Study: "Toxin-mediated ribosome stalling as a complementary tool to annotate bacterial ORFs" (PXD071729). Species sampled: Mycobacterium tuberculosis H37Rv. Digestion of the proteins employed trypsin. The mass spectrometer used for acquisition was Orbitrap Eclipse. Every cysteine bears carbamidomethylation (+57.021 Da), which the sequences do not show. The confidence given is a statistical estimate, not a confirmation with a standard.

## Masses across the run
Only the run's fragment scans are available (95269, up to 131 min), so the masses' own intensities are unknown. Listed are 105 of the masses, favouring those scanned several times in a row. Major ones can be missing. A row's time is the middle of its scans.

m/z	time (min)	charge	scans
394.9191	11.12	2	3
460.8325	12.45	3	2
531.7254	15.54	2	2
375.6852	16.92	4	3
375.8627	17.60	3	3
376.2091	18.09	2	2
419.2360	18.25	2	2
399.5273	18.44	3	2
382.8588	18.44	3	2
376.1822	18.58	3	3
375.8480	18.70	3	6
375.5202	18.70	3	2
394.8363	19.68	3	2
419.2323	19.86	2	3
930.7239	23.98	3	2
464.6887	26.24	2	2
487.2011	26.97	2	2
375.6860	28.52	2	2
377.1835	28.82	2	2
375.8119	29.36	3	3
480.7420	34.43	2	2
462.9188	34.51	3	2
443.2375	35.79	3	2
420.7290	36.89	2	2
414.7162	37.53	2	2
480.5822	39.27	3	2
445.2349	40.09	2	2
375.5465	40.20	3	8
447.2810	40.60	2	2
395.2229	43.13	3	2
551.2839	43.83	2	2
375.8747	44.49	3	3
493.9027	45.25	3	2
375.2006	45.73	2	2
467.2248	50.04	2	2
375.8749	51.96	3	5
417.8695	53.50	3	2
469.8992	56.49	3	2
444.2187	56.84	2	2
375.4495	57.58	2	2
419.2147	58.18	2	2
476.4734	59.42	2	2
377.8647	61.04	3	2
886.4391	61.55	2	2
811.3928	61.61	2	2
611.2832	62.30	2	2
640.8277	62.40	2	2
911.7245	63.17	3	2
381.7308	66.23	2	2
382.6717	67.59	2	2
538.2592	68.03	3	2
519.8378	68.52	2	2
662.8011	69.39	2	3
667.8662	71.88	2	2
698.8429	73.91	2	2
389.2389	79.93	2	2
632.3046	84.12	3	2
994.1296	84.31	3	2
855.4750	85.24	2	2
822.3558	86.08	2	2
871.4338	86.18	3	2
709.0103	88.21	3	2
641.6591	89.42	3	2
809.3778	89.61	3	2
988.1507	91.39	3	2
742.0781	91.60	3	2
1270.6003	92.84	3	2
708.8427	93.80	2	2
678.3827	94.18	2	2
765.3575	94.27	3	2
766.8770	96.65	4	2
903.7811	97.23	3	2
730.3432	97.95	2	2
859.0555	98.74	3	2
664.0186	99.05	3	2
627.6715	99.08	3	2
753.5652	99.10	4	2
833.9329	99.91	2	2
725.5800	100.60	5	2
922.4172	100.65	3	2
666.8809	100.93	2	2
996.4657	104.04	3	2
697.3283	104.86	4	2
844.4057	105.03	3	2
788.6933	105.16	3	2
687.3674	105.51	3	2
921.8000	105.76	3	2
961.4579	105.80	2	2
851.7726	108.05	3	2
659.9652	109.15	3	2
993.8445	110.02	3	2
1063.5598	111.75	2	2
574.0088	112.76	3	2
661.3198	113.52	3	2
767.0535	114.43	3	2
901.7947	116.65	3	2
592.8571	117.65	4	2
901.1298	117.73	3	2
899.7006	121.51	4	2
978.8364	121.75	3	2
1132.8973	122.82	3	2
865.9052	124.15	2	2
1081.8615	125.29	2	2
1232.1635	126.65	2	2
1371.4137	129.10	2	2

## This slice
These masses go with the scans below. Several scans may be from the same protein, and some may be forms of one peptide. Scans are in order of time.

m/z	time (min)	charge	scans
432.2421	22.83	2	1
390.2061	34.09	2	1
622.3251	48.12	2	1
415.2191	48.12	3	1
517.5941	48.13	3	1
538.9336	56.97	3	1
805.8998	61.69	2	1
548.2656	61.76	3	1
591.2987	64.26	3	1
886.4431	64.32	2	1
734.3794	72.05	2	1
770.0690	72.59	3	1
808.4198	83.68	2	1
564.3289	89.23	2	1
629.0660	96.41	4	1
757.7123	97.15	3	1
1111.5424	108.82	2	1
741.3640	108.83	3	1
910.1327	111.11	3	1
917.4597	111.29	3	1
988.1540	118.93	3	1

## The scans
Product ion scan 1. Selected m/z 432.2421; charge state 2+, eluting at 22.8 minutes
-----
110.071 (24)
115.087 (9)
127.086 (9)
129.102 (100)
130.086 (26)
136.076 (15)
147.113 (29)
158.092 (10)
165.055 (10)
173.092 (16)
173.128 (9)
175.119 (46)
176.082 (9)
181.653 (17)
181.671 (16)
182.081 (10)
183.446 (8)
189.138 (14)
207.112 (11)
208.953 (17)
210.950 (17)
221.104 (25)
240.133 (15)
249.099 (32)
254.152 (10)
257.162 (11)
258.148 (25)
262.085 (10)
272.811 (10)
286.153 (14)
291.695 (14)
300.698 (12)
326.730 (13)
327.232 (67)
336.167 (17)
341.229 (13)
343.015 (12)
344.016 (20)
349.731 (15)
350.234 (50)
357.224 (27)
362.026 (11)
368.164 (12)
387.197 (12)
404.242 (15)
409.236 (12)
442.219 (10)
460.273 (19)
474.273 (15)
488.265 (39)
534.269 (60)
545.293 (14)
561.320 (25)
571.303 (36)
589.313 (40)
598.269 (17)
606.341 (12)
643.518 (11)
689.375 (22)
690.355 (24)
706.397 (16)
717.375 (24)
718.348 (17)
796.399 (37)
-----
Annotated peaks: 147.113 y1 +K, 357.224 b3 +RSL, 488.265 b4 +M, 589.313 b5 +T, 717.375 b6 +Q, 129.102 y1-H2O, 130.086 y1-NH3, 257.162 y2-H2O, 258.148 y2-NH3, 690.355 y6-NH3, 571.303 b5-H2O, 286.153 b5-H2O 2+, 460.273 a4, 561.320 a5, 689.375 a6
Sequence: RSLMTQK
Match confidence: probable, 85%
From: Broad-specificity linear acyl-CoA dehydrogenase FadE5 (fadE5, O53666)

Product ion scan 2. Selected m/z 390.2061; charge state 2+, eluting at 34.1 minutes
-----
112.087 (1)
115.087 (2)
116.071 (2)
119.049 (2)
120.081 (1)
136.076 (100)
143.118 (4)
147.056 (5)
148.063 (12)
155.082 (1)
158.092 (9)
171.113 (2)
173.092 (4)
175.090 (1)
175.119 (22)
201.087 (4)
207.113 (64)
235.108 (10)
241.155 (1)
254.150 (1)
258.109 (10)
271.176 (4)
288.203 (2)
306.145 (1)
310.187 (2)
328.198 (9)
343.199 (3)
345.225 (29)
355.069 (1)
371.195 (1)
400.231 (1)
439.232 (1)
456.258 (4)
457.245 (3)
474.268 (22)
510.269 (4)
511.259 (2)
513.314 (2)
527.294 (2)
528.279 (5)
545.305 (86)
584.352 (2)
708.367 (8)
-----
Annotated peaks: 175.119 y1 +R, 288.203 y2 +L, 345.225 y3 +G, 474.268 y4 +E, 545.305 y5 +A, 708.367 y6 +Y, 235.108 b2 +AY, 306.145 b3 +A, 158.092 y1-NH3, 271.176 y2-NH3, 328.198 y3-NH3, 456.258 y4-H2O, 457.245 y4-NH3, 527.294 y5-H2O, 528.279 y5-NH3, 207.113 a2, 143.118 internal GL-CO, 171.113 internal GL, 173.092 internal AE-CO, 201.087 internal AE, 258.109 internal AEG, 371.195 internal AEGL, 112.087 R-NH3 immonium, 136.076 Y immonium
Sequence: AYAEGLR
Match confidence: confident, 99%
From: Broad-specificity linear acyl-CoA dehydrogenase FadE5 (fadE5, O53666)

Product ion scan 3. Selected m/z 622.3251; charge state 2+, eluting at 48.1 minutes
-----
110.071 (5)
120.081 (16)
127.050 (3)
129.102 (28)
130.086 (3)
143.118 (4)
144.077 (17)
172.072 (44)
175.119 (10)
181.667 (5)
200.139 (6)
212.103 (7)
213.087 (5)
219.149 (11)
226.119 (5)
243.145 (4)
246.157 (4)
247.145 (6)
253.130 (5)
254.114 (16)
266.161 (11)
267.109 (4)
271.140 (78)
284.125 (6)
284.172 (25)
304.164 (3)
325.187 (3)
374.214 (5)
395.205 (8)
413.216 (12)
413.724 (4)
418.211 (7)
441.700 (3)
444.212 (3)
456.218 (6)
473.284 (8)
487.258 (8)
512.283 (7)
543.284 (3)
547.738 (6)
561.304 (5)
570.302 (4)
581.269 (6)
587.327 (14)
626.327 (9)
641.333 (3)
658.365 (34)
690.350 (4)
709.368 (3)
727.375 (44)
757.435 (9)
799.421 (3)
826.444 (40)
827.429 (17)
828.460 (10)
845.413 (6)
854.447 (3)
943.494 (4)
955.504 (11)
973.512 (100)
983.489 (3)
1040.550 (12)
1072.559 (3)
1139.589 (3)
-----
Annotated peaks: 284.172 y2 +HK, 413.216 y3 +E, 512.283 y4 +V, 626.327 y5 +N, 727.375 y6 +T, 826.444 y7 +V, 413.724 y7 2+, 973.512 y8 +F, 487.258 y8 2+, 172.072 b2 +NG, 271.140 b3 +V, 418.211 b4 +F, 129.102 y1-H2O, 130.086 y1-NH3, 266.161 y2-H2O, 395.205 y3-H2O, 709.368 y6-H2O, 955.504 y8-H2O, 253.130 b3-H2O, 254.114 b3-NH3, 144.077 a2, 243.145 a3, 219.149 internal VF-CO, 247.145 internal VF, 267.109 internal EH, 304.164 internal GVF, 444.212 internal TNVE, 110.071 H immonium, 120.081 F immonium
Sequence: NGVFVTNVEHK
Match confidence: confident, 99%
From: Broad-specificity linear acyl-CoA dehydrogenase FadE5 (fadE5, O53666)

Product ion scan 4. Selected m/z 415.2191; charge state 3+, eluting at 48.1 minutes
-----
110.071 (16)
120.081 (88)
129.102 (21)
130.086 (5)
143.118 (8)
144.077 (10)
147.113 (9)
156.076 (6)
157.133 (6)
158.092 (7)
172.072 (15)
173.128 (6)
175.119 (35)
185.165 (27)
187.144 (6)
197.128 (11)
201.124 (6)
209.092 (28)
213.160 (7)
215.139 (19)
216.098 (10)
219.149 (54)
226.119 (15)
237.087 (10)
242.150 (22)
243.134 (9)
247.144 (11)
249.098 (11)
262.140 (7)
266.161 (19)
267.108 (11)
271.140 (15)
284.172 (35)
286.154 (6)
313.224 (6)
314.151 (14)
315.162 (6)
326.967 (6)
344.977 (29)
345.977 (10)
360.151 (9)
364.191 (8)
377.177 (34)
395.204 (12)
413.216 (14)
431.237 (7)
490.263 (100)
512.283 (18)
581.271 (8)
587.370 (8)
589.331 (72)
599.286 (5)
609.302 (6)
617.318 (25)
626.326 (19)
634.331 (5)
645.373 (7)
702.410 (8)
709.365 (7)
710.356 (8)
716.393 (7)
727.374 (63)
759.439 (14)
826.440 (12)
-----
Same neutral mass as scan 3, at another charge and at about the same time. The peaks in common include scan 3's b2, b3, y2, y3, y4, y5, y6 and y7.
Annotated peaks: 147.113 y1 +K, 284.172 y2 +H, 413.216 y3 +E, 512.283 y4 +V, 626.326 y5 +N, 727.374 y6 +T, 364.191 y6 2+, 826.440 y7 +V, 172.072 b2 +NG, 271.140 b3 +V, 129.102 y1-H2O, 130.086 y1-NH3, 266.161 y2-H2O, 395.204 y3-H2O, 609.302 y5-NH3, 709.365 y6-H2O, 144.077 a2, 110.071 H immonium, 120.081 F immonium
Sequence: NGVFVTNVEHK
Match confidence: confident, 99%
From: Broad-specificity linear acyl-CoA dehydrogenase FadE5 (fadE5, O53666)
Probably mixed in: AGLVISDR (2+, m/z 415.74): 175.119 y1, 242.150 b3, 377.177 y3, 490.263 y4, 589.331 y5, 759.439 y7

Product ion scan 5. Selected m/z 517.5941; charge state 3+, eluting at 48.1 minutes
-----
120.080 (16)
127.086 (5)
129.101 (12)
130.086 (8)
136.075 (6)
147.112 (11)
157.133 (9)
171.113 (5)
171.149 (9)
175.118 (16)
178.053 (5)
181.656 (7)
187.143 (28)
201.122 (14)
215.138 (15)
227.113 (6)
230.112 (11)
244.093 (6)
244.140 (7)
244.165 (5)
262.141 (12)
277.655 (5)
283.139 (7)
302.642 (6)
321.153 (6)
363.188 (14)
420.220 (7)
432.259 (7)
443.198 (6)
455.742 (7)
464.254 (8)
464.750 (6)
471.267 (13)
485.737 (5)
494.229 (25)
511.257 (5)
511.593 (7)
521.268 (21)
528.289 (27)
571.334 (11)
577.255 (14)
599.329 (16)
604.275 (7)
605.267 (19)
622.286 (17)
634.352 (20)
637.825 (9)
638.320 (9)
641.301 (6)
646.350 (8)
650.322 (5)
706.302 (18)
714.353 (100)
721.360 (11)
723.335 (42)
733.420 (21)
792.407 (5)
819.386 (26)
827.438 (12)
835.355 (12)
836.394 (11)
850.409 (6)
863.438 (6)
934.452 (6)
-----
Annotated peaks: 147.112 y1 +K, 262.141 y2 +D, 363.188 y3 +T, 494.229 y4 +M, 622.286 y5 +Q, 723.335 y6 +T, 244.140 b2 +SR, 471.267 b4 +VQ, 528.289 b5 +G, 599.329 b6 +A, 714.353 b7 +D, 827.438 b8 +L, 464.750 b9 2+ +T, 129.101 y1-H2O, 130.086 y1-NH3, 302.642 y5-H2O 2+, 706.302 y6-NH3, 819.386 y7-NH3, 227.113 b2-NH3, 455.742 b9-H2O 2+, 571.334 a6, 511.257 prec-H2O 3+, 187.143 internal LT-CO, 215.138 internal LT, 230.112 internal TQ, 244.093 internal GAD, 511.593 prec-H2O 3+ M+1
Sequence: SRVQGADLTQMTDK via the M+1 peak
Match confidence: confident, 99%
From: Broad-specificity linear acyl-CoA dehydrogenase FadE5 (fadE5, O53666)

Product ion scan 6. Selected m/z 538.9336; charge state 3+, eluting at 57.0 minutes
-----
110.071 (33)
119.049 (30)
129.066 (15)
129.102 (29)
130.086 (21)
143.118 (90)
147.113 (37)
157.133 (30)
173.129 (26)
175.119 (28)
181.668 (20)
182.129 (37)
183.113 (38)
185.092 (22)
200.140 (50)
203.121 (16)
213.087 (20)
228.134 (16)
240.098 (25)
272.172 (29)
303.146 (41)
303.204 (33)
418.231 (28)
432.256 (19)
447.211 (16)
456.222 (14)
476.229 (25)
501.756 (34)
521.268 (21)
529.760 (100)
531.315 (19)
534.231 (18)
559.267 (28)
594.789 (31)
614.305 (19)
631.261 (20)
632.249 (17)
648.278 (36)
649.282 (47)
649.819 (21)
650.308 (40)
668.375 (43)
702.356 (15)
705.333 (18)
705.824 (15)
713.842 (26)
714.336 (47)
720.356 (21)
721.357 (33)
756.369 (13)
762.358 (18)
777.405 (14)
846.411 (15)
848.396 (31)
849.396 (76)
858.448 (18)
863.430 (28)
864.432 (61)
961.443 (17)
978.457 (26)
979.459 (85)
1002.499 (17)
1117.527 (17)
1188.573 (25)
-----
Annotated peaks: 147.113 y1 +K, 303.204 y3 +GV, 418.231 y4 +D, 531.315 y5 +I, 668.375 y6 +H, 858.448 y7 +W[+3.9949], 1002.499 y9 +GS, 501.756 y9 2+, 1117.527 y10 +D, 559.267 y10 2+, 1188.573 y11 +A, 594.789 y11 2+, 129.102 y1-H2O, 130.086 y1-NH3, 649.819 y12-H2O 2+, 650.308 y12-NH3 2+, 713.842 y13-H2O 2+, 714.336 y13-NH3 2+, 534.231 b10-NH3 2+, 648.278 b12-NH3 2+, 143.118 a2, 110.071 H immonium
Sequence: AVQQADGSW[+3.9949]HIDGVK
Match confidence: probable, 90%
From: Broad-specificity linear acyl-CoA dehydrogenase FadE5 (fadE5, O53666)

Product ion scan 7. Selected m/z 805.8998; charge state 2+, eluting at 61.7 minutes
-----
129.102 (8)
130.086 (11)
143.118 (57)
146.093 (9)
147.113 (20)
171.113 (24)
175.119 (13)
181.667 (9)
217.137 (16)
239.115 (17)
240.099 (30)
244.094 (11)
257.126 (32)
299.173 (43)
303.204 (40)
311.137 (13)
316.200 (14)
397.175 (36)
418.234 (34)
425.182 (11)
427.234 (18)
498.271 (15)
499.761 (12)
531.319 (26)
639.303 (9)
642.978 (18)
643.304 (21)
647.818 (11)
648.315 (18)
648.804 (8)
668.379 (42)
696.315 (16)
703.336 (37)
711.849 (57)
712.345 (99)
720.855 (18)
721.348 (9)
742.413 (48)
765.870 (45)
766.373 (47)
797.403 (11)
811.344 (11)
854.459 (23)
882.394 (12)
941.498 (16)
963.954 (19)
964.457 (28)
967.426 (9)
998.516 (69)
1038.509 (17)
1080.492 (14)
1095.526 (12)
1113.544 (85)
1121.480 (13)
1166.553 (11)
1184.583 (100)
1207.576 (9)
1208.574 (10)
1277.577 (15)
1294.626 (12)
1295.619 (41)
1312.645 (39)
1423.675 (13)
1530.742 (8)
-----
Relative to scan 6, the neutral mass is about 3.99 Da lighter. Shared peaks include scan 6's y1, y3, y4, y5 and y6. Shifted by that mass, divided by the ion's charge: that scan's y7 to 854.459, y9 to 998.516, y9 2+ to 499.761, y10 to 1113.544, y11 to 1184.583.
Annotated peaks: 147.113 y1 +K, 303.204 y3 +GV, 418.234 y4 +D, 531.319 y5 +I, 668.379 y6 +H, 854.459 y7 +W, 941.498 y8 +S, 998.516 y9 +G, 499.761 y9 2+, 1113.544 y10 +D, 1184.583 y11 +A, 1312.645 y12 +Q, 720.855 y13 2+ +Q, 171.113 b2 +AV, 299.173 b3 +Q, 427.234 b4 +Q, 498.271 b5 +A, 1080.492 b10, 129.102 y1-H2O, 130.086 y1-NH3, 1095.526 y10-H2O, 1294.626 y12-H2O, 1295.619 y12-NH3, 647.818 y12-H2O 2+, 648.315 y12-NH3 2+, 1423.675 y13-NH3, 711.849 y13-H2O 2+, 712.345 y13-NH3 2+, 143.118 a2, 797.403 prec-NH3 2+, 244.094 internal ADG, 257.126 internal QQ
Sequence: AVQQADGSWHIDGVK
Match confidence: confident, 99%
From: Broad-specificity linear acyl-CoA dehydrogenase FadE5 (fadE5, O53666)

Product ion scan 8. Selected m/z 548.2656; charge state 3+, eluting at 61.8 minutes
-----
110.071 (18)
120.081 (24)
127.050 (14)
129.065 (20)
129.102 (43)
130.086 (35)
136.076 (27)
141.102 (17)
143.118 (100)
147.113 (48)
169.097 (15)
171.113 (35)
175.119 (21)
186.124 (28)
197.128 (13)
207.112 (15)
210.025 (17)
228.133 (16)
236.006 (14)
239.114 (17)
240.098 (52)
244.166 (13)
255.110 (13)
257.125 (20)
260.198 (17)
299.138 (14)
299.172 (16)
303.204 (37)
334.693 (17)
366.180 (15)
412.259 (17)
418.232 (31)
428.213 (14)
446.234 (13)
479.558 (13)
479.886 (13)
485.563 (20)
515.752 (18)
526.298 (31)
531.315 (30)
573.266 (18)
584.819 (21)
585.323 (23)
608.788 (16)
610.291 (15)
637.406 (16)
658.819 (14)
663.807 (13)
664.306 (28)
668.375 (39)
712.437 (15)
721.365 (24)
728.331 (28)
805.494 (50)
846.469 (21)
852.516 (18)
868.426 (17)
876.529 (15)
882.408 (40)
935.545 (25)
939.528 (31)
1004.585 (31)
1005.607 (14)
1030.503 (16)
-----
Against scan 7, this peptide measures about 31.99 Da heavier. The peaks in common include that scan's b2, b3, y1, y3, y4, y5 and y6. Shifted by that mass, divided by the ion's charge: scan 7's y9 to 1030.503, y9 2+ to 515.752.
Annotated peaks: 147.113 y1 +K, 303.204 y3 +GV, 418.232 y4 +D, 531.315 y5 +I, 668.375 y6 +H, 334.693 y6 2+, 1030.503 y9 +GSW[+31.9898], 515.752 y9 2+, 573.266 y10 2+ +D, 608.788 y11 2+ +A, 171.113 b2 +AV, 299.172 b3 +Q, 129.102 y1-H2O, 130.086 y1-NH3, 868.426 y7-H2O, 663.807 y12-H2O 2+, 664.306 y12-NH3 2+, 728.331 y13-NH3 2+, 143.118 a2, 366.180 internal HID, 110.071 H immonium
Sequence: AVQQADGSW[+31.9898]HIDGVK
Match confidence: probable, 85%
From: Broad-specificity linear acyl-CoA dehydrogenase FadE5 (fadE5, O53666)

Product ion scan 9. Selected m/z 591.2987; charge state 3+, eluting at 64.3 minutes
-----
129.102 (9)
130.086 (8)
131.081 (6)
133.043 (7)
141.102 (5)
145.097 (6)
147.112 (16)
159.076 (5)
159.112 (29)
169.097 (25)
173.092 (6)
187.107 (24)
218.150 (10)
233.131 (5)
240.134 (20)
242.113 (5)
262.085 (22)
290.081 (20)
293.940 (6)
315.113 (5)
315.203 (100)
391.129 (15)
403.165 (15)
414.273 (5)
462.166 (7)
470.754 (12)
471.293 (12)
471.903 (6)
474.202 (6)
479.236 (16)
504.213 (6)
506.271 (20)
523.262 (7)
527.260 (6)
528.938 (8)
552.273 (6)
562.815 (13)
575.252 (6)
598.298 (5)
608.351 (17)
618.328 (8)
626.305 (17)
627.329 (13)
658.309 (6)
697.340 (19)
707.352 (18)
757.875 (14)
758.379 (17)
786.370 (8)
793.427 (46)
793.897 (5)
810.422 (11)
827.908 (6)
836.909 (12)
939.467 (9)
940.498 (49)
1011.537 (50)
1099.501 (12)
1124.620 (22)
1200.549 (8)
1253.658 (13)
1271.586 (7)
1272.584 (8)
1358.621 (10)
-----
Annotated peaks: 147.112 y1 +K, 218.150 y2 +A, 315.203 y3 +P, 414.273 y4 +V, 471.293 y5 +G, 608.351 y6 +H, 793.427 y8 +GQ, 940.498 y9 +F, 470.754 y9 2+, 1011.537 y10 +A, 506.271 y10 2+, 1124.620 y11 +L, 562.815 y11 2+, 1253.658 y12 +E, 627.329 y12 2+, 707.352 y13 2+ +C, 757.875 y14 2+ +T, 836.909 y16 2+ +SA, 187.107 b2 +VS, 1358.621 b13, 129.102 y1-H2O, 130.086 y1-NH3, 618.328 y12-H2O 2+, 827.908 y16-H2O 2+, 169.097 b2-H2O, 240.134 b3-H2O, 159.112 a2, 131.081 internal SA-CO, 145.097 internal AT-CO, 159.076 internal SA, 173.092 internal AT, 262.085 internal TC, 290.081 internal CE, 391.129 internal TCE, 403.165 internal CEL, 462.166 internal ATCE, 474.202 internal CELA, 504.213 internal TCEL, 133.043 C(cam) immonium, 758.379 y14 2+ M+1
Sequence: VSATCELAFGQHGVPAK
Match confidence: confident, 99%
From: Broad-specificity linear acyl-CoA dehydrogenase FadE5 (fadE5, O53666)

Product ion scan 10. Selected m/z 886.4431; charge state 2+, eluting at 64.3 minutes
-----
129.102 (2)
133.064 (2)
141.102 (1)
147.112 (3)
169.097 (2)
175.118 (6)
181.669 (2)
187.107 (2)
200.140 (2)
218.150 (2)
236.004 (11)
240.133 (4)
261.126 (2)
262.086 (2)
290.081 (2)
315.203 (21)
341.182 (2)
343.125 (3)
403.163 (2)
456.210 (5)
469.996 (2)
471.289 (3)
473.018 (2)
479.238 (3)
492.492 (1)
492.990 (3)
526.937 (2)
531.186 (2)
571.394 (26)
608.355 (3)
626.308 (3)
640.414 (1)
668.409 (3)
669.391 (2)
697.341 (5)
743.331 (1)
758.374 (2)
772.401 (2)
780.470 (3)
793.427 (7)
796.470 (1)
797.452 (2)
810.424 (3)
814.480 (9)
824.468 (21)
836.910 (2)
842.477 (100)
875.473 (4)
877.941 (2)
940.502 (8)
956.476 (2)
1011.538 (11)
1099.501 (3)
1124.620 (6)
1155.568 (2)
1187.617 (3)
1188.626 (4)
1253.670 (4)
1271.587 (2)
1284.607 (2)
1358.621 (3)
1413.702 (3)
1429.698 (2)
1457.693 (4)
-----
The same neutral mass as scan 9, in a different charge state and at about the same time. Shared peaks include that scan's y5, y6, y8, y9, y10, y11, y12 and y16 2+.
Annotated peaks: 147.112 y1 +K, 218.150 y2 +A, 315.203 y3 +P, 471.289 y5 +GV, 608.355 y6 +H, 793.427 y8 +GQ, 940.502 y9 +F, 1011.538 y10 +A, 1124.620 y11 +L, 1253.670 y12 +E, 1413.702 y13 +C, 836.910 y16 2+ +SAT, 187.107 b2 +VS, 1358.621 b13, 1457.693 b14 +V, 129.102 y1-H2O, 200.140 y2-H2O, 169.097 b2-H2O, 240.133 b3-H2O, 341.182 b4-H2O, 743.331 b7-H2O, 1429.698 a14, 877.941 prec-NH3 2+, 403.163 internal CEL
Sequence: VSATCELAFGQHGVPAK
Match confidence: confident, 99%
From: Broad-specificity linear acyl-CoA dehydrogenase FadE5 (fadE5, O53666)

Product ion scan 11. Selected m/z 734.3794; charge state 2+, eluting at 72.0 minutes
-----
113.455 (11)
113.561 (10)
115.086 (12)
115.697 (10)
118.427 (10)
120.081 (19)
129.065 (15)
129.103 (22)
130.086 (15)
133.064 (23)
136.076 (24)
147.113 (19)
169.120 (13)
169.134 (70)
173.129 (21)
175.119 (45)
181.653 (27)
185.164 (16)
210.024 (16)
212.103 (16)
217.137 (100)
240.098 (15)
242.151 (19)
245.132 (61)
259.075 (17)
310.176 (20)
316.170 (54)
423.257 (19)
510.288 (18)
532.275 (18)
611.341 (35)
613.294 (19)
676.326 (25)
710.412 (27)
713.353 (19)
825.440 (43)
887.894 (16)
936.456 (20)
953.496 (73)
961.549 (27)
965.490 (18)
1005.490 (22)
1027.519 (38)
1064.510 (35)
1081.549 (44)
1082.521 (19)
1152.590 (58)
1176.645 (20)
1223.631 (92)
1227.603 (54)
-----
Annotated peaks: 147.113 y1 +K, 310.176 y2 +Y, 423.257 y3 +L, 510.288 y4 +S, 611.341 y5 +T, 710.412 y6 +V, 825.440 y7 +D, 953.496 y8 +Q, 1081.549 y9 +Q, 1152.590 y10 +A, 1223.631 y11 +A, 245.132 b2 +LM, 316.170 b3 +A, 129.103 y1-H2O, 130.086 y1-NH3, 936.456 y8-NH3, 532.275 y9-H2O 2+, 217.137 a2, 136.076 Y immonium
Sequence: LMAAQQDVTSLYK
Match confidence: confident, 99%
From: Broad-specificity linear acyl-CoA dehydrogenase FadE5 (fadE5, O53666)

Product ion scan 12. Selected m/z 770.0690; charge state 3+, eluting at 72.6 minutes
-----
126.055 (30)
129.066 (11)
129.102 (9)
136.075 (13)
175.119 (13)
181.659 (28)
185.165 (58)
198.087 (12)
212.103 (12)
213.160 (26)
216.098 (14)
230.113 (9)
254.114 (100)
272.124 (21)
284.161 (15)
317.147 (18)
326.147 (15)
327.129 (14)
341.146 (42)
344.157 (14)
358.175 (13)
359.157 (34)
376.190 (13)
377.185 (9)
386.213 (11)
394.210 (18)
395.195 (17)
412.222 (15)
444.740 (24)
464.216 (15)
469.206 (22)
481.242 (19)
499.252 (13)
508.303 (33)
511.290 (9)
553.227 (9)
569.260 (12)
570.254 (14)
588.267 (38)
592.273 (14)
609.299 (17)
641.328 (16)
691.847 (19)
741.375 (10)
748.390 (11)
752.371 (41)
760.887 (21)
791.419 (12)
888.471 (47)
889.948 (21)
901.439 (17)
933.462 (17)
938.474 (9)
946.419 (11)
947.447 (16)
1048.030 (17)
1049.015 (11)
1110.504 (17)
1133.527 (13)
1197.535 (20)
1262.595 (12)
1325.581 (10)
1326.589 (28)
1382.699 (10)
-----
Annotated peaks: no assignments
Sequence: no reliable match

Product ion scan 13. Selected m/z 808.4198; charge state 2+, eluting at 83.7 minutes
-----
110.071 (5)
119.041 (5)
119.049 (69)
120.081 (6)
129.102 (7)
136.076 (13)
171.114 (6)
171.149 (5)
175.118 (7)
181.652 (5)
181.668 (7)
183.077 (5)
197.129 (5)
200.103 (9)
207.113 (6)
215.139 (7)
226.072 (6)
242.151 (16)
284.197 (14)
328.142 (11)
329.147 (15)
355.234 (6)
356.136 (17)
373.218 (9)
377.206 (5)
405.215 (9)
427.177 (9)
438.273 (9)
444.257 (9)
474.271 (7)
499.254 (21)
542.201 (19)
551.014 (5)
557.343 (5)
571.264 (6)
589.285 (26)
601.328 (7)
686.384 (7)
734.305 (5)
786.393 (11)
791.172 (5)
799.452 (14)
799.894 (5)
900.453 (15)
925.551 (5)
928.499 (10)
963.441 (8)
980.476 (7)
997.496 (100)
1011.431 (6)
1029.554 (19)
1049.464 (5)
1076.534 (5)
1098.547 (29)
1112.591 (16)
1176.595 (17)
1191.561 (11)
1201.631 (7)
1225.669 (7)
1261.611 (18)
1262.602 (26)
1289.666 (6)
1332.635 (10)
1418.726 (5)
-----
Annotated peaks: 175.118 y1 +R, 474.271 y4 +EGL, 900.453 y8, 997.496 y9 +P, 499.254 y9 2+, 1098.547 y10 +T, 1261.611 y11 +Y, 1332.635 y12 +A, 171.114 b2 +LG, 284.197 b3 +L, 355.234 b4 +A, 980.476 y9-NH3, 601.328 b6-H2O, 242.151 internal GLA, 405.215 internal GLAY, 136.076 Y immonium
Sequence: LGLAYTPPEAEEGLR
Match confidence: confident, 99%
From: Probable membrane protein (Rv2799, I6XFB7)

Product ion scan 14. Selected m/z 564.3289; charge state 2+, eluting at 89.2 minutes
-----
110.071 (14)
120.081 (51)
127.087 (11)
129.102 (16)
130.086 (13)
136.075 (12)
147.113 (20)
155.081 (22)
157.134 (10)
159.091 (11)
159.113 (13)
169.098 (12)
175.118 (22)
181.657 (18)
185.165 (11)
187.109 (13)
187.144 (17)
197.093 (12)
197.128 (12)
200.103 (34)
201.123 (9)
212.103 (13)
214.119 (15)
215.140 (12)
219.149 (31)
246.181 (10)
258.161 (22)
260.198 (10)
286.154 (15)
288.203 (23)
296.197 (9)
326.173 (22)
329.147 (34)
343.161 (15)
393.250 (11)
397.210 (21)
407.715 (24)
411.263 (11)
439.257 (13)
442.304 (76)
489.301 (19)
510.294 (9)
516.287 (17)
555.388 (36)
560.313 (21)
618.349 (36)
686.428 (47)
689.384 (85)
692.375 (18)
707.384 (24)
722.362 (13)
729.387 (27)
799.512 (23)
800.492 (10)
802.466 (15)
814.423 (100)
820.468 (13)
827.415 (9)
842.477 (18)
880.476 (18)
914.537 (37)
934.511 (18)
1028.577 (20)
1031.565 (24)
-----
Annotated peaks: 147.113 y1 +K, 246.181 y2 +V, 442.304 y4 +PV, 555.388 y5 +L, 686.428 y6 +M, 799.512 y7 +L, 914.537 y8 +D, 1028.577 y9 +N, 214.119 b2 +VN, 329.147 b3 +D, 129.102 y1-H2O, 130.086 y1-NH3, 197.093 b2-NH3, 296.197 internal PVV, 343.161 internal NDL
Sequence: VNDLMLPVVK
Match confidence: confident, 99%
From: Broad-specificity linear acyl-CoA dehydrogenase FadE5 (fadE5, O53666)

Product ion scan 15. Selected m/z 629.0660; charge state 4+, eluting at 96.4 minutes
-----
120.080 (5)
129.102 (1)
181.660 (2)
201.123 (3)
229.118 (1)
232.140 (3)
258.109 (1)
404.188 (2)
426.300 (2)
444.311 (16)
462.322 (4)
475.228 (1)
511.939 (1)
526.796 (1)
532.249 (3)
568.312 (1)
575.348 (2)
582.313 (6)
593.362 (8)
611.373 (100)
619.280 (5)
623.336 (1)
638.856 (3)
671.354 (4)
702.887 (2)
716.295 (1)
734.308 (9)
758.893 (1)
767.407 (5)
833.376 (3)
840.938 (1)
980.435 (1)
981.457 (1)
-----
Annotated peaks: 232.140 y2 +GR, 404.188 y4 +GN[+0.9840], 475.228 y5 +A, 532.249 y6 +G, 619.280 y7 +S, 734.308 y8 +D, 833.376 y9 +V, 980.435 y10 +F, 582.313 b12 2+, 638.856 b13 2+ +I, 702.887 b14 2+ +Q, 767.407 b15 2+ +E, 511.939 b15 3+, 840.938 b16 2+ +F, 716.295 y8-H2O, 758.893 b15-NH3 2+, 120.080 F immonium
Sequence: DKGVALAHVSGQIQEFVDSGAGN[+0.9840]GR
Match confidence: probable, 85%
From: Broad-specificity linear acyl-CoA dehydrogenase FadE5 (fadE5, O53666)

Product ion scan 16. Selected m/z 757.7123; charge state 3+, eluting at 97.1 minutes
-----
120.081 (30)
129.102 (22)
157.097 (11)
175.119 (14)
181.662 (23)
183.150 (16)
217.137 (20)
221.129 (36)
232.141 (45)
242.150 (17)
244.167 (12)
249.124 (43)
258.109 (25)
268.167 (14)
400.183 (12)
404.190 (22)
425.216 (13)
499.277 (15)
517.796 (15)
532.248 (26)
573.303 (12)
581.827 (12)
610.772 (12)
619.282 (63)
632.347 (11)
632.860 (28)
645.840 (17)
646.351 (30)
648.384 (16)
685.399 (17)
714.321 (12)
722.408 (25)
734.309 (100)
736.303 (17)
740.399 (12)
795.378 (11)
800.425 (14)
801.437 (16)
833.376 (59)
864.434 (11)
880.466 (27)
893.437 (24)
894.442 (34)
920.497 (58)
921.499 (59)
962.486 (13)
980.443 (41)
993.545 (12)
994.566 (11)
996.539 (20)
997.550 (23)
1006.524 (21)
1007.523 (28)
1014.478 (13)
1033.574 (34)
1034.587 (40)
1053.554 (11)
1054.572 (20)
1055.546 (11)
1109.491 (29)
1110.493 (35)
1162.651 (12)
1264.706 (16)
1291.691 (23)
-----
Annotated peaks: 175.119 y1 +R, 232.141 y2 +G, 404.190 y4 +GN[+0.9840], 532.248 y6 +GA, 619.282 y7 +S, 734.309 y8 +D, 833.376 y9 +V, 980.443 y10 +F, 1109.491 y11 +E, 157.097 b2 +GV, 648.384 b7, 920.497 b10 +SGQ, 1033.574 b11 +I, 645.840 b13 2+ +QE, 962.486 b20 2+, 610.772 y12-NH3 2+, 129.102 a2, 242.150 internal QI, 258.109 internal QE, 120.081 F immonium, 921.499 b10 M+1, 1034.587 b11 M+1, 1110.493 y11 M+1
Sequence: GVALAHVSGQIQEFVDSGAGN[+0.9840]GR via the M+1 peak
Match confidence: possible, 40%
From: Broad-specificity linear acyl-CoA dehydrogenase FadE5 (fadE5, O53666), if the peptide is right

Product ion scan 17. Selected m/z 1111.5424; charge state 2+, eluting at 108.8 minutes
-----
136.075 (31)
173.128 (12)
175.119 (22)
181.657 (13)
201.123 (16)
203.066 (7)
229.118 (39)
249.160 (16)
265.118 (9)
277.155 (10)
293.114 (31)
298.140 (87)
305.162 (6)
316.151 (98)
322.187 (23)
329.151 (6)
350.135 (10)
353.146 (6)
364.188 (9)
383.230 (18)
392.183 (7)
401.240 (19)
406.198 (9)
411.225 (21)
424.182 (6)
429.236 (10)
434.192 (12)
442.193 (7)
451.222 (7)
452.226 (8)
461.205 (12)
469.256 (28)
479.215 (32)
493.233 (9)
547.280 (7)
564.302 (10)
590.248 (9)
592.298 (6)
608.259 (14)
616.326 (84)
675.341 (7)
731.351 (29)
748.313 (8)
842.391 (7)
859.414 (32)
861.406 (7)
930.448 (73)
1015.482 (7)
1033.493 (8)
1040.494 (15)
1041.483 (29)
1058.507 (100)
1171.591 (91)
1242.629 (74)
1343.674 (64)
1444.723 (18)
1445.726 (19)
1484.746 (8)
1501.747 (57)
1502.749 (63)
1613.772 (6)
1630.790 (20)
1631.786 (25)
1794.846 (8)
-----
Annotated peaks: 175.119 y1 +R, 322.187 y2 +F, 469.256 y3 +F, 616.326 y4 +F, 731.351 y5 +D, 859.414 y6 +Q, 930.448 y7 +A, 1058.507 y8 +Q, 1171.591 y9 +I, 1242.629 y10 +A, 1343.674 y11 +T, 1444.723 y12 +T, 1501.747 y13 +G, 1630.790 y14 +E, 229.118 b2 +ID, 316.151 b3 +S, 429.236 b4 +L, 592.298 b5 +Y, 305.162 y2-NH3, 452.226 y3-NH3, 842.391 y6-NH3, 1040.494 y8-H2O, 1041.483 y8-NH3, 1613.772 y14-NH3, 298.140 b3-H2O, 411.225 b4-H2O, 861.406 b8-H2O, 1033.493 b10-H2O, 201.123 a2, 401.240 a4, 564.302 a5, 203.066 internal DS, 249.160 internal LY-CO, 265.118 internal YE-CO, 277.155 internal LY, 293.114 internal YE, 350.135 internal YEG, 364.188 internal SLY, 406.198 internal LYE, 479.215 internal DSLY, 493.233 internal SLYE, 136.075 Y immonium, 1445.726 y12 M+1, 1502.749 y13 M+1, 1631.786 y14 M+1
Sequence: IDSLYEGTTAIQAQDFFFR
Match confidence: confident, 99%
From: Broad-specificity linear acyl-CoA dehydrogenase FadE5 (fadE5, O53666)

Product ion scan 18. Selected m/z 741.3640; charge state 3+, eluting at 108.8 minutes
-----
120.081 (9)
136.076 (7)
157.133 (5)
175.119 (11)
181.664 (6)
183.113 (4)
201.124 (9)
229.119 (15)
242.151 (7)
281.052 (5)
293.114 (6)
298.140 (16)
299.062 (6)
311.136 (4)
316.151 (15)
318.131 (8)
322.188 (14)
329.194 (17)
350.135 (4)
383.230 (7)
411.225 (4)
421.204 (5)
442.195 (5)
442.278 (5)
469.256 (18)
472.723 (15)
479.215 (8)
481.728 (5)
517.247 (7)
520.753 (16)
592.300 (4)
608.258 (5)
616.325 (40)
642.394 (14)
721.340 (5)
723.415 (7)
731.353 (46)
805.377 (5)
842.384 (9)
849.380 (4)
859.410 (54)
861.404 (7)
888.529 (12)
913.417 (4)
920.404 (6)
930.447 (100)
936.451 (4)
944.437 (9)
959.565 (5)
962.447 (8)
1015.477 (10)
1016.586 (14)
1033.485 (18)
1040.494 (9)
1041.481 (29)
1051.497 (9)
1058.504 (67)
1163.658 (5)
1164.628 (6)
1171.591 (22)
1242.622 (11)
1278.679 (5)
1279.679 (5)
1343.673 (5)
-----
The same neutral mass as scan 17, in a different charge state and at about the same time. Recurring here: scan 17's y4, y5, y6, y7, y8, y9, y10 and y11.
Annotated peaks: 175.119 y1 +R, 322.188 y2 +F, 469.256 y3 +F, 616.325 y4 +F, 731.353 y5 +D, 859.410 y6 +Q, 930.447 y7 +A, 1058.504 y8 +Q, 1171.591 y9 +I, 1242.622 y10 +A, 1343.673 y11 +T, 229.119 b2 +ID, 316.151 b3 +S, 592.300 b5 +LY, 721.340 b6 +E, 1051.497 b10, 842.384 y6-NH3, 421.204 y6-H2O 2+, 913.417 y7-NH3, 1040.494 y8-H2O, 1041.481 y8-NH3, 520.753 y8-H2O 2+, 298.140 b3-H2O, 411.225 b4-H2O, 861.404 b8-H2O, 962.447 b9-H2O, 1033.485 b10-H2O, 201.124 a2, 242.151 internal IQ, 293.114 internal YE, 350.135 internal YEG, 479.215 internal DSLY, 120.081 F immonium, 136.076 Y immonium
Sequence: IDSLYEGTTAIQAQDFFFR
Match confidence: confident, 99%
From: Broad-specificity linear acyl-CoA dehydrogenase FadE5 (fadE5, O53666)

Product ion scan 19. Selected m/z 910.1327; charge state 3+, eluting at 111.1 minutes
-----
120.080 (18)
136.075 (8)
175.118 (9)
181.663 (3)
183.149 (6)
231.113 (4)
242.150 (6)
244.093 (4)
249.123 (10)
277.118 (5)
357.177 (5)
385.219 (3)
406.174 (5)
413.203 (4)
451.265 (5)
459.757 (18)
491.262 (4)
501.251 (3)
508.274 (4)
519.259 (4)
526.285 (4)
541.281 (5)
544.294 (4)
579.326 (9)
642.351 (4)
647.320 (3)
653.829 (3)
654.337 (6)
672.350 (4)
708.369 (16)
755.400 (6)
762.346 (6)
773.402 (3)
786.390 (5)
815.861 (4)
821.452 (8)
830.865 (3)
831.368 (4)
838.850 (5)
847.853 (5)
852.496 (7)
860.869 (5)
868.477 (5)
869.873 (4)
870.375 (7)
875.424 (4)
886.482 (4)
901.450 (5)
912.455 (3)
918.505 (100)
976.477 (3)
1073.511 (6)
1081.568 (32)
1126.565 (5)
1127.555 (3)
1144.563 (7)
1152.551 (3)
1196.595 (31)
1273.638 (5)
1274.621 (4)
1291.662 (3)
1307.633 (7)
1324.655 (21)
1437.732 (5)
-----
Annotated peaks: 175.118 y1 +R, 451.265 y3 +YI, 579.326 y4 +Q, 708.369 y5 +E, 821.452 y6 +I, 918.505 y7 +P, 459.757 y7 2+, 1081.568 y8 +Y, 541.281 y8 2+, 1196.595 y9 +D, 1324.655 y10 +Q, 1437.732 y11 +L, 544.294 b5, 672.350 b6 +Q, 773.402 b7 +T, 886.482 b8 +L, 1144.563 b12, 1291.662 b13 +F, 1307.633 y10-NH3, 653.829 y10-H2O 2+, 413.203 b4-H2O, 526.285 b5-H2O, 654.337 b6-H2O, 755.400 b7-H2O, 868.477 b8-H2O, 1126.565 b12-H2O, 1127.555 b12-NH3, 1273.638 b13-H2O, 1274.621 b13-NH3, 242.150 internal LQ, 244.093 internal QD, 357.177 internal LQD, 120.080 F immonium, 136.075 Y immonium
Sequence: LTESLQTLGGSGFLQDYPIEQYIR
Match confidence: confident, 99%
From: Broad-specificity linear acyl-CoA dehydrogenase FadE5 (fadE5, O53666)

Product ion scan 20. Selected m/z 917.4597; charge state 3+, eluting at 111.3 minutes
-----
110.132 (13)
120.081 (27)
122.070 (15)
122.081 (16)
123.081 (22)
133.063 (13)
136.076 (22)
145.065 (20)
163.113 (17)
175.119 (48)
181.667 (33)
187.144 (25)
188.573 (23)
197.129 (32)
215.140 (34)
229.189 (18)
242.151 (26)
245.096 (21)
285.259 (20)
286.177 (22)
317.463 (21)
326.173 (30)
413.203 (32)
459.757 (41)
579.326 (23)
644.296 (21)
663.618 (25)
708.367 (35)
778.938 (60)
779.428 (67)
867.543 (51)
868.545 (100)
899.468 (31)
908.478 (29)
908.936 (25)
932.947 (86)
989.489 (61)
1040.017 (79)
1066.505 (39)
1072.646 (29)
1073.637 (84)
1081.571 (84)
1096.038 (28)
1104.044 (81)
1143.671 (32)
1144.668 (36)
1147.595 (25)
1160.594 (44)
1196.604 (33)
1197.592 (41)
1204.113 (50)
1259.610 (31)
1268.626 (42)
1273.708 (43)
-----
Relative to scan 19, the neutral mass is about 21.98 Da heavier. The peaks in common include scan 19's y1, y4, y5, y7 2+ and y8.
Annotated peaks: 175.119 y1 +R, 579.326 y4 +QYI, 708.367 y5 +E, 459.757 y7 2+ +PI, 1081.571 y8 +Y, 932.947 y16 2+, 989.489 y17 2+ +L, 1040.017 y18 2+ +T, 1104.044 y19 2+ +Q, 1160.594 y20 2+ +L, 1204.113 y21 2+ +S, 1268.626 y22 2+ +E, 215.140 b2 +LT, 1259.610 y22-H2O 2+, 197.129 b2-H2O, 326.173 b3-H2O, 413.203 b4-H2O, 187.144 a2, 242.151 internal LQ, 120.081 F immonium, 136.076 Y immonium
Sequence: LTESLQTLGGSGFLQDYPIEQYIR and a sodium ion in place of a proton (+21.982 Da), position not fixed by the fragments
Match confidence: probable, 90%
From: Broad-specificity linear acyl-CoA dehydrogenase FadE5 (fadE5, O53666)

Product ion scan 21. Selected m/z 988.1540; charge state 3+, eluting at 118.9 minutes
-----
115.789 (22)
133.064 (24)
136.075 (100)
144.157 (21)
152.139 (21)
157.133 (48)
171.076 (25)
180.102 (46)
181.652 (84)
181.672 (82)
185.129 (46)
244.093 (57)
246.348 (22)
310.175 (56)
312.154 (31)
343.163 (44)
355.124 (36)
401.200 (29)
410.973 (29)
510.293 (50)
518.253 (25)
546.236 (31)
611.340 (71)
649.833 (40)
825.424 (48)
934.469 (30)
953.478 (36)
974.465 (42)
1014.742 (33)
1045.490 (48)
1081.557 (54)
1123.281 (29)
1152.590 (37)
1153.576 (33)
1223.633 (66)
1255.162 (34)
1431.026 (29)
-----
Compared with scan 11, this peptide measures about 1494.70 Da heavier. Shared peaks include that scan's y2, y4, y5, y7, y8, y9, y10 and y11.
Annotated peaks: 310.175 y2 +YK, 510.293 y4 +SL, 611.340 y5 +T, 825.424 y7 +DV, 953.478 y8 +Q, 1081.557 y9 +Q, 1152.590 y10 +A, 1223.633 y11 +A, 185.129 b2 +AL, 401.200 b4 +TD, 974.465 b10, 1045.490 b11 +A, 157.133 a2, 244.093 internal QD, 343.163 internal DVQ, 136.075 Y immonium
Sequence: ALTDVQGM[+15.9949]AAALTGYLM[+15.9949]AAQQDVTSLYK
Match confidence: probable, 90%
From: Broad-specificity linear acyl-CoA dehydrogenase FadE5 (fadE5, O53666)

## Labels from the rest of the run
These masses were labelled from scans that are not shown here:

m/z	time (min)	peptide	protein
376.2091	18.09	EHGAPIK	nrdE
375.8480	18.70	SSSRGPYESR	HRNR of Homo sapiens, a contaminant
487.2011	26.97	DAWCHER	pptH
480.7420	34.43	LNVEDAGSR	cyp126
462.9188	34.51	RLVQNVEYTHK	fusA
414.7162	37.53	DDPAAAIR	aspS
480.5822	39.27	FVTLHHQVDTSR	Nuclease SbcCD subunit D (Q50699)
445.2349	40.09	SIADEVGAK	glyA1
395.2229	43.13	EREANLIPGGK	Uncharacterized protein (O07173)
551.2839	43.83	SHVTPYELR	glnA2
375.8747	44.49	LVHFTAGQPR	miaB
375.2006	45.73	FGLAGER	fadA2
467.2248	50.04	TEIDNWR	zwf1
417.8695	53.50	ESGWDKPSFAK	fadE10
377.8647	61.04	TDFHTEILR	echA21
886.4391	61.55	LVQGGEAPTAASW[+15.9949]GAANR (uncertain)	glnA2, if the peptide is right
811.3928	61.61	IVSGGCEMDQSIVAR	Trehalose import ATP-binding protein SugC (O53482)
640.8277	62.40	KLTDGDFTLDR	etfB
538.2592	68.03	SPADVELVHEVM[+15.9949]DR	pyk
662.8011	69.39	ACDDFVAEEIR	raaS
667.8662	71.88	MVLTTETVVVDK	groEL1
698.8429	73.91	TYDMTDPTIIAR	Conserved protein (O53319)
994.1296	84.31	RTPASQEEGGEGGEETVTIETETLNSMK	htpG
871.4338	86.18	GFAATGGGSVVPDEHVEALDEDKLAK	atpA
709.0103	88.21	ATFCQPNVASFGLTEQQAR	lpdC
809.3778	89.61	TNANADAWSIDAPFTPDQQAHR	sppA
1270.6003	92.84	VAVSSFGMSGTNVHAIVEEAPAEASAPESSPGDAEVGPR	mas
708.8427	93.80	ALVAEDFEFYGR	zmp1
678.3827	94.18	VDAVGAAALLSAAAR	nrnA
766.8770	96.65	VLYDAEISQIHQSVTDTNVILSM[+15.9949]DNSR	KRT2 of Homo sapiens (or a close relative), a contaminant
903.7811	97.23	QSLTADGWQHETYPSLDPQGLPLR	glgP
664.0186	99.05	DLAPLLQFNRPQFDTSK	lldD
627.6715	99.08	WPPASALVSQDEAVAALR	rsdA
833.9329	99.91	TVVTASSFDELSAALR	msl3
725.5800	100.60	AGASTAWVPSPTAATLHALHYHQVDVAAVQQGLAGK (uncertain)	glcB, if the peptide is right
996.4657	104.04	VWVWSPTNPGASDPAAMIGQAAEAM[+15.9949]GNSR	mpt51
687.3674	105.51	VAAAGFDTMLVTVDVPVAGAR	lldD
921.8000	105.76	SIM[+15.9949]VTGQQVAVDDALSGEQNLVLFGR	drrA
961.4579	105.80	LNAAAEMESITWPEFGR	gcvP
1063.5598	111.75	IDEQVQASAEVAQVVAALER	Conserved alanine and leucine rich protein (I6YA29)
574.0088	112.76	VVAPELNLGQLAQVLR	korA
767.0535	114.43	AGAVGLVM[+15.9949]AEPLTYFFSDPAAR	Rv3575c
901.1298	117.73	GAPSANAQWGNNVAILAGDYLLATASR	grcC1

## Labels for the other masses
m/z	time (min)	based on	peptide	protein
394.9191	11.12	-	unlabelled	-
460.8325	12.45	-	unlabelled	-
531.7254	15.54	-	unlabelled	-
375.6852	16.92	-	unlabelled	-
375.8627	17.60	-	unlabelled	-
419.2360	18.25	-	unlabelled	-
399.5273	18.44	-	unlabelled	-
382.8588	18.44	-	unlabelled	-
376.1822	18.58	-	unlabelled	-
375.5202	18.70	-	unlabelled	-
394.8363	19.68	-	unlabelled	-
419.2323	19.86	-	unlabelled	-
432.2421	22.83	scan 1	RSLMTQK	fadE5
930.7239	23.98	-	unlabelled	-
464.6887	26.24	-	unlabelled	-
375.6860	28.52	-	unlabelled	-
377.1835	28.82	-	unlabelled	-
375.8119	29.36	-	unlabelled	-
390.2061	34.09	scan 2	AYAEGLR	fadE5
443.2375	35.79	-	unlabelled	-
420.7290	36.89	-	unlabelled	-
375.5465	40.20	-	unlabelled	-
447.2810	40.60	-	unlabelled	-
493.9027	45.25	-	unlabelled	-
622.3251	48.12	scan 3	NGVFVTNVEHK	fadE5
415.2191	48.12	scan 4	NGVFVTNVEHK	fadE5
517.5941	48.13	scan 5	SRVQGADLTQMTDK via the M+1 peak	fadE5
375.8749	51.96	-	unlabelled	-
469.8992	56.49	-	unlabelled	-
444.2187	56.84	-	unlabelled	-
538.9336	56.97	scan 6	AVQQADGSW[+3.9949]HIDGVK	fadE5
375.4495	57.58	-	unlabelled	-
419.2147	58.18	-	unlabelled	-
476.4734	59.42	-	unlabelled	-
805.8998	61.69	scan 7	AVQQADGSWHIDGVK	fadE5
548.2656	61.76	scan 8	AVQQADGSW[+31.9898]HIDGVK	fadE5
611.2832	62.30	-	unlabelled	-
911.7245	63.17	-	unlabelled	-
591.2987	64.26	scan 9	VSATCELAFGQHGVPAK	fadE5
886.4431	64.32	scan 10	VSATCELAFGQHGVPAK	fadE5
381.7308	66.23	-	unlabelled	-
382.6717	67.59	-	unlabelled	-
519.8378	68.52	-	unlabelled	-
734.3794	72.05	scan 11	LMAAQQDVTSLYK	fadE5
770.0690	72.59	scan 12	unlabelled	-
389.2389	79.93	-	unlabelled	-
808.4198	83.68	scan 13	LGLAYTPPEAEEGLR	Probable membrane protein (I6XFB7)
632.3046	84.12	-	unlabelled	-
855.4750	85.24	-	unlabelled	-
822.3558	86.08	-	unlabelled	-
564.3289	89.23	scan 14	VNDLMLPVVK	fadE5
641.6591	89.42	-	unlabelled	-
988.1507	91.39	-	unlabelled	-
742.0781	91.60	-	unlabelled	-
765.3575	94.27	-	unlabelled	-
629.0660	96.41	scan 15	DKGVALAHVSGQIQEFVDSGAGN[+0.9840]GR	fadE5
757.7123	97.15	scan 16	GVALAHVSGQIQEFVDSGAGN[+0.9840]GR via the M+1 peak (only a guess)	fadE5, if the peptide is right
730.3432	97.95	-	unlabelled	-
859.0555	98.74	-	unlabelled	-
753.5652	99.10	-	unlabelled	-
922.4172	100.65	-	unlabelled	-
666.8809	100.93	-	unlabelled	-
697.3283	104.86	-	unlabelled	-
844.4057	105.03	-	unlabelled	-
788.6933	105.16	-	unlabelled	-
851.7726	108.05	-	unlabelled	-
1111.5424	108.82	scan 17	IDSLYEGTTAIQAQDFFFR	fadE5
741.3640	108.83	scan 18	IDSLYEGTTAIQAQDFFFR	fadE5
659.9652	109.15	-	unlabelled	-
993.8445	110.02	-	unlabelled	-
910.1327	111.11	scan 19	LTESLQTLGGSGFLQDYPIEQYIR	fadE5
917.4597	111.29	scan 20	LTESLQTLGGSGFLQDYPIEQYIR and a sodium ion in place of a proton (+21.982 Da), position not fixed by the fragments	fadE5
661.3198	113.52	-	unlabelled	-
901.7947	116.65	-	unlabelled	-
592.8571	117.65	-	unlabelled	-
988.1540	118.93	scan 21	ALTDVQGM[+15.9949]AAALTGYLM[+15.9949]AAQQDVTSLYK	fadE5
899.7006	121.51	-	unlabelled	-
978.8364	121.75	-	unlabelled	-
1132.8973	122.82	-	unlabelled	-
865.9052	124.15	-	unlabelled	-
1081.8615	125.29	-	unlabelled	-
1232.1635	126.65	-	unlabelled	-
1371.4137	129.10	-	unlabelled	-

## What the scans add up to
- Scans 1, 2, 3, 4, 5, 6, 7, 8, 9, 10, 11, 14, 15, 17, 18, 19, 20 and 21: 12 peptides of Broad-specificity linear acyl-CoA dehydrogenase FadE5 (fadE5, O53666). These scans cover residues 180-194, 248-258, 263-279, 325-338, 353-366, 395-404, 415-438, 442-460, 465-489 and 500-527 of its 611 residues. Scan 16 may belong here too.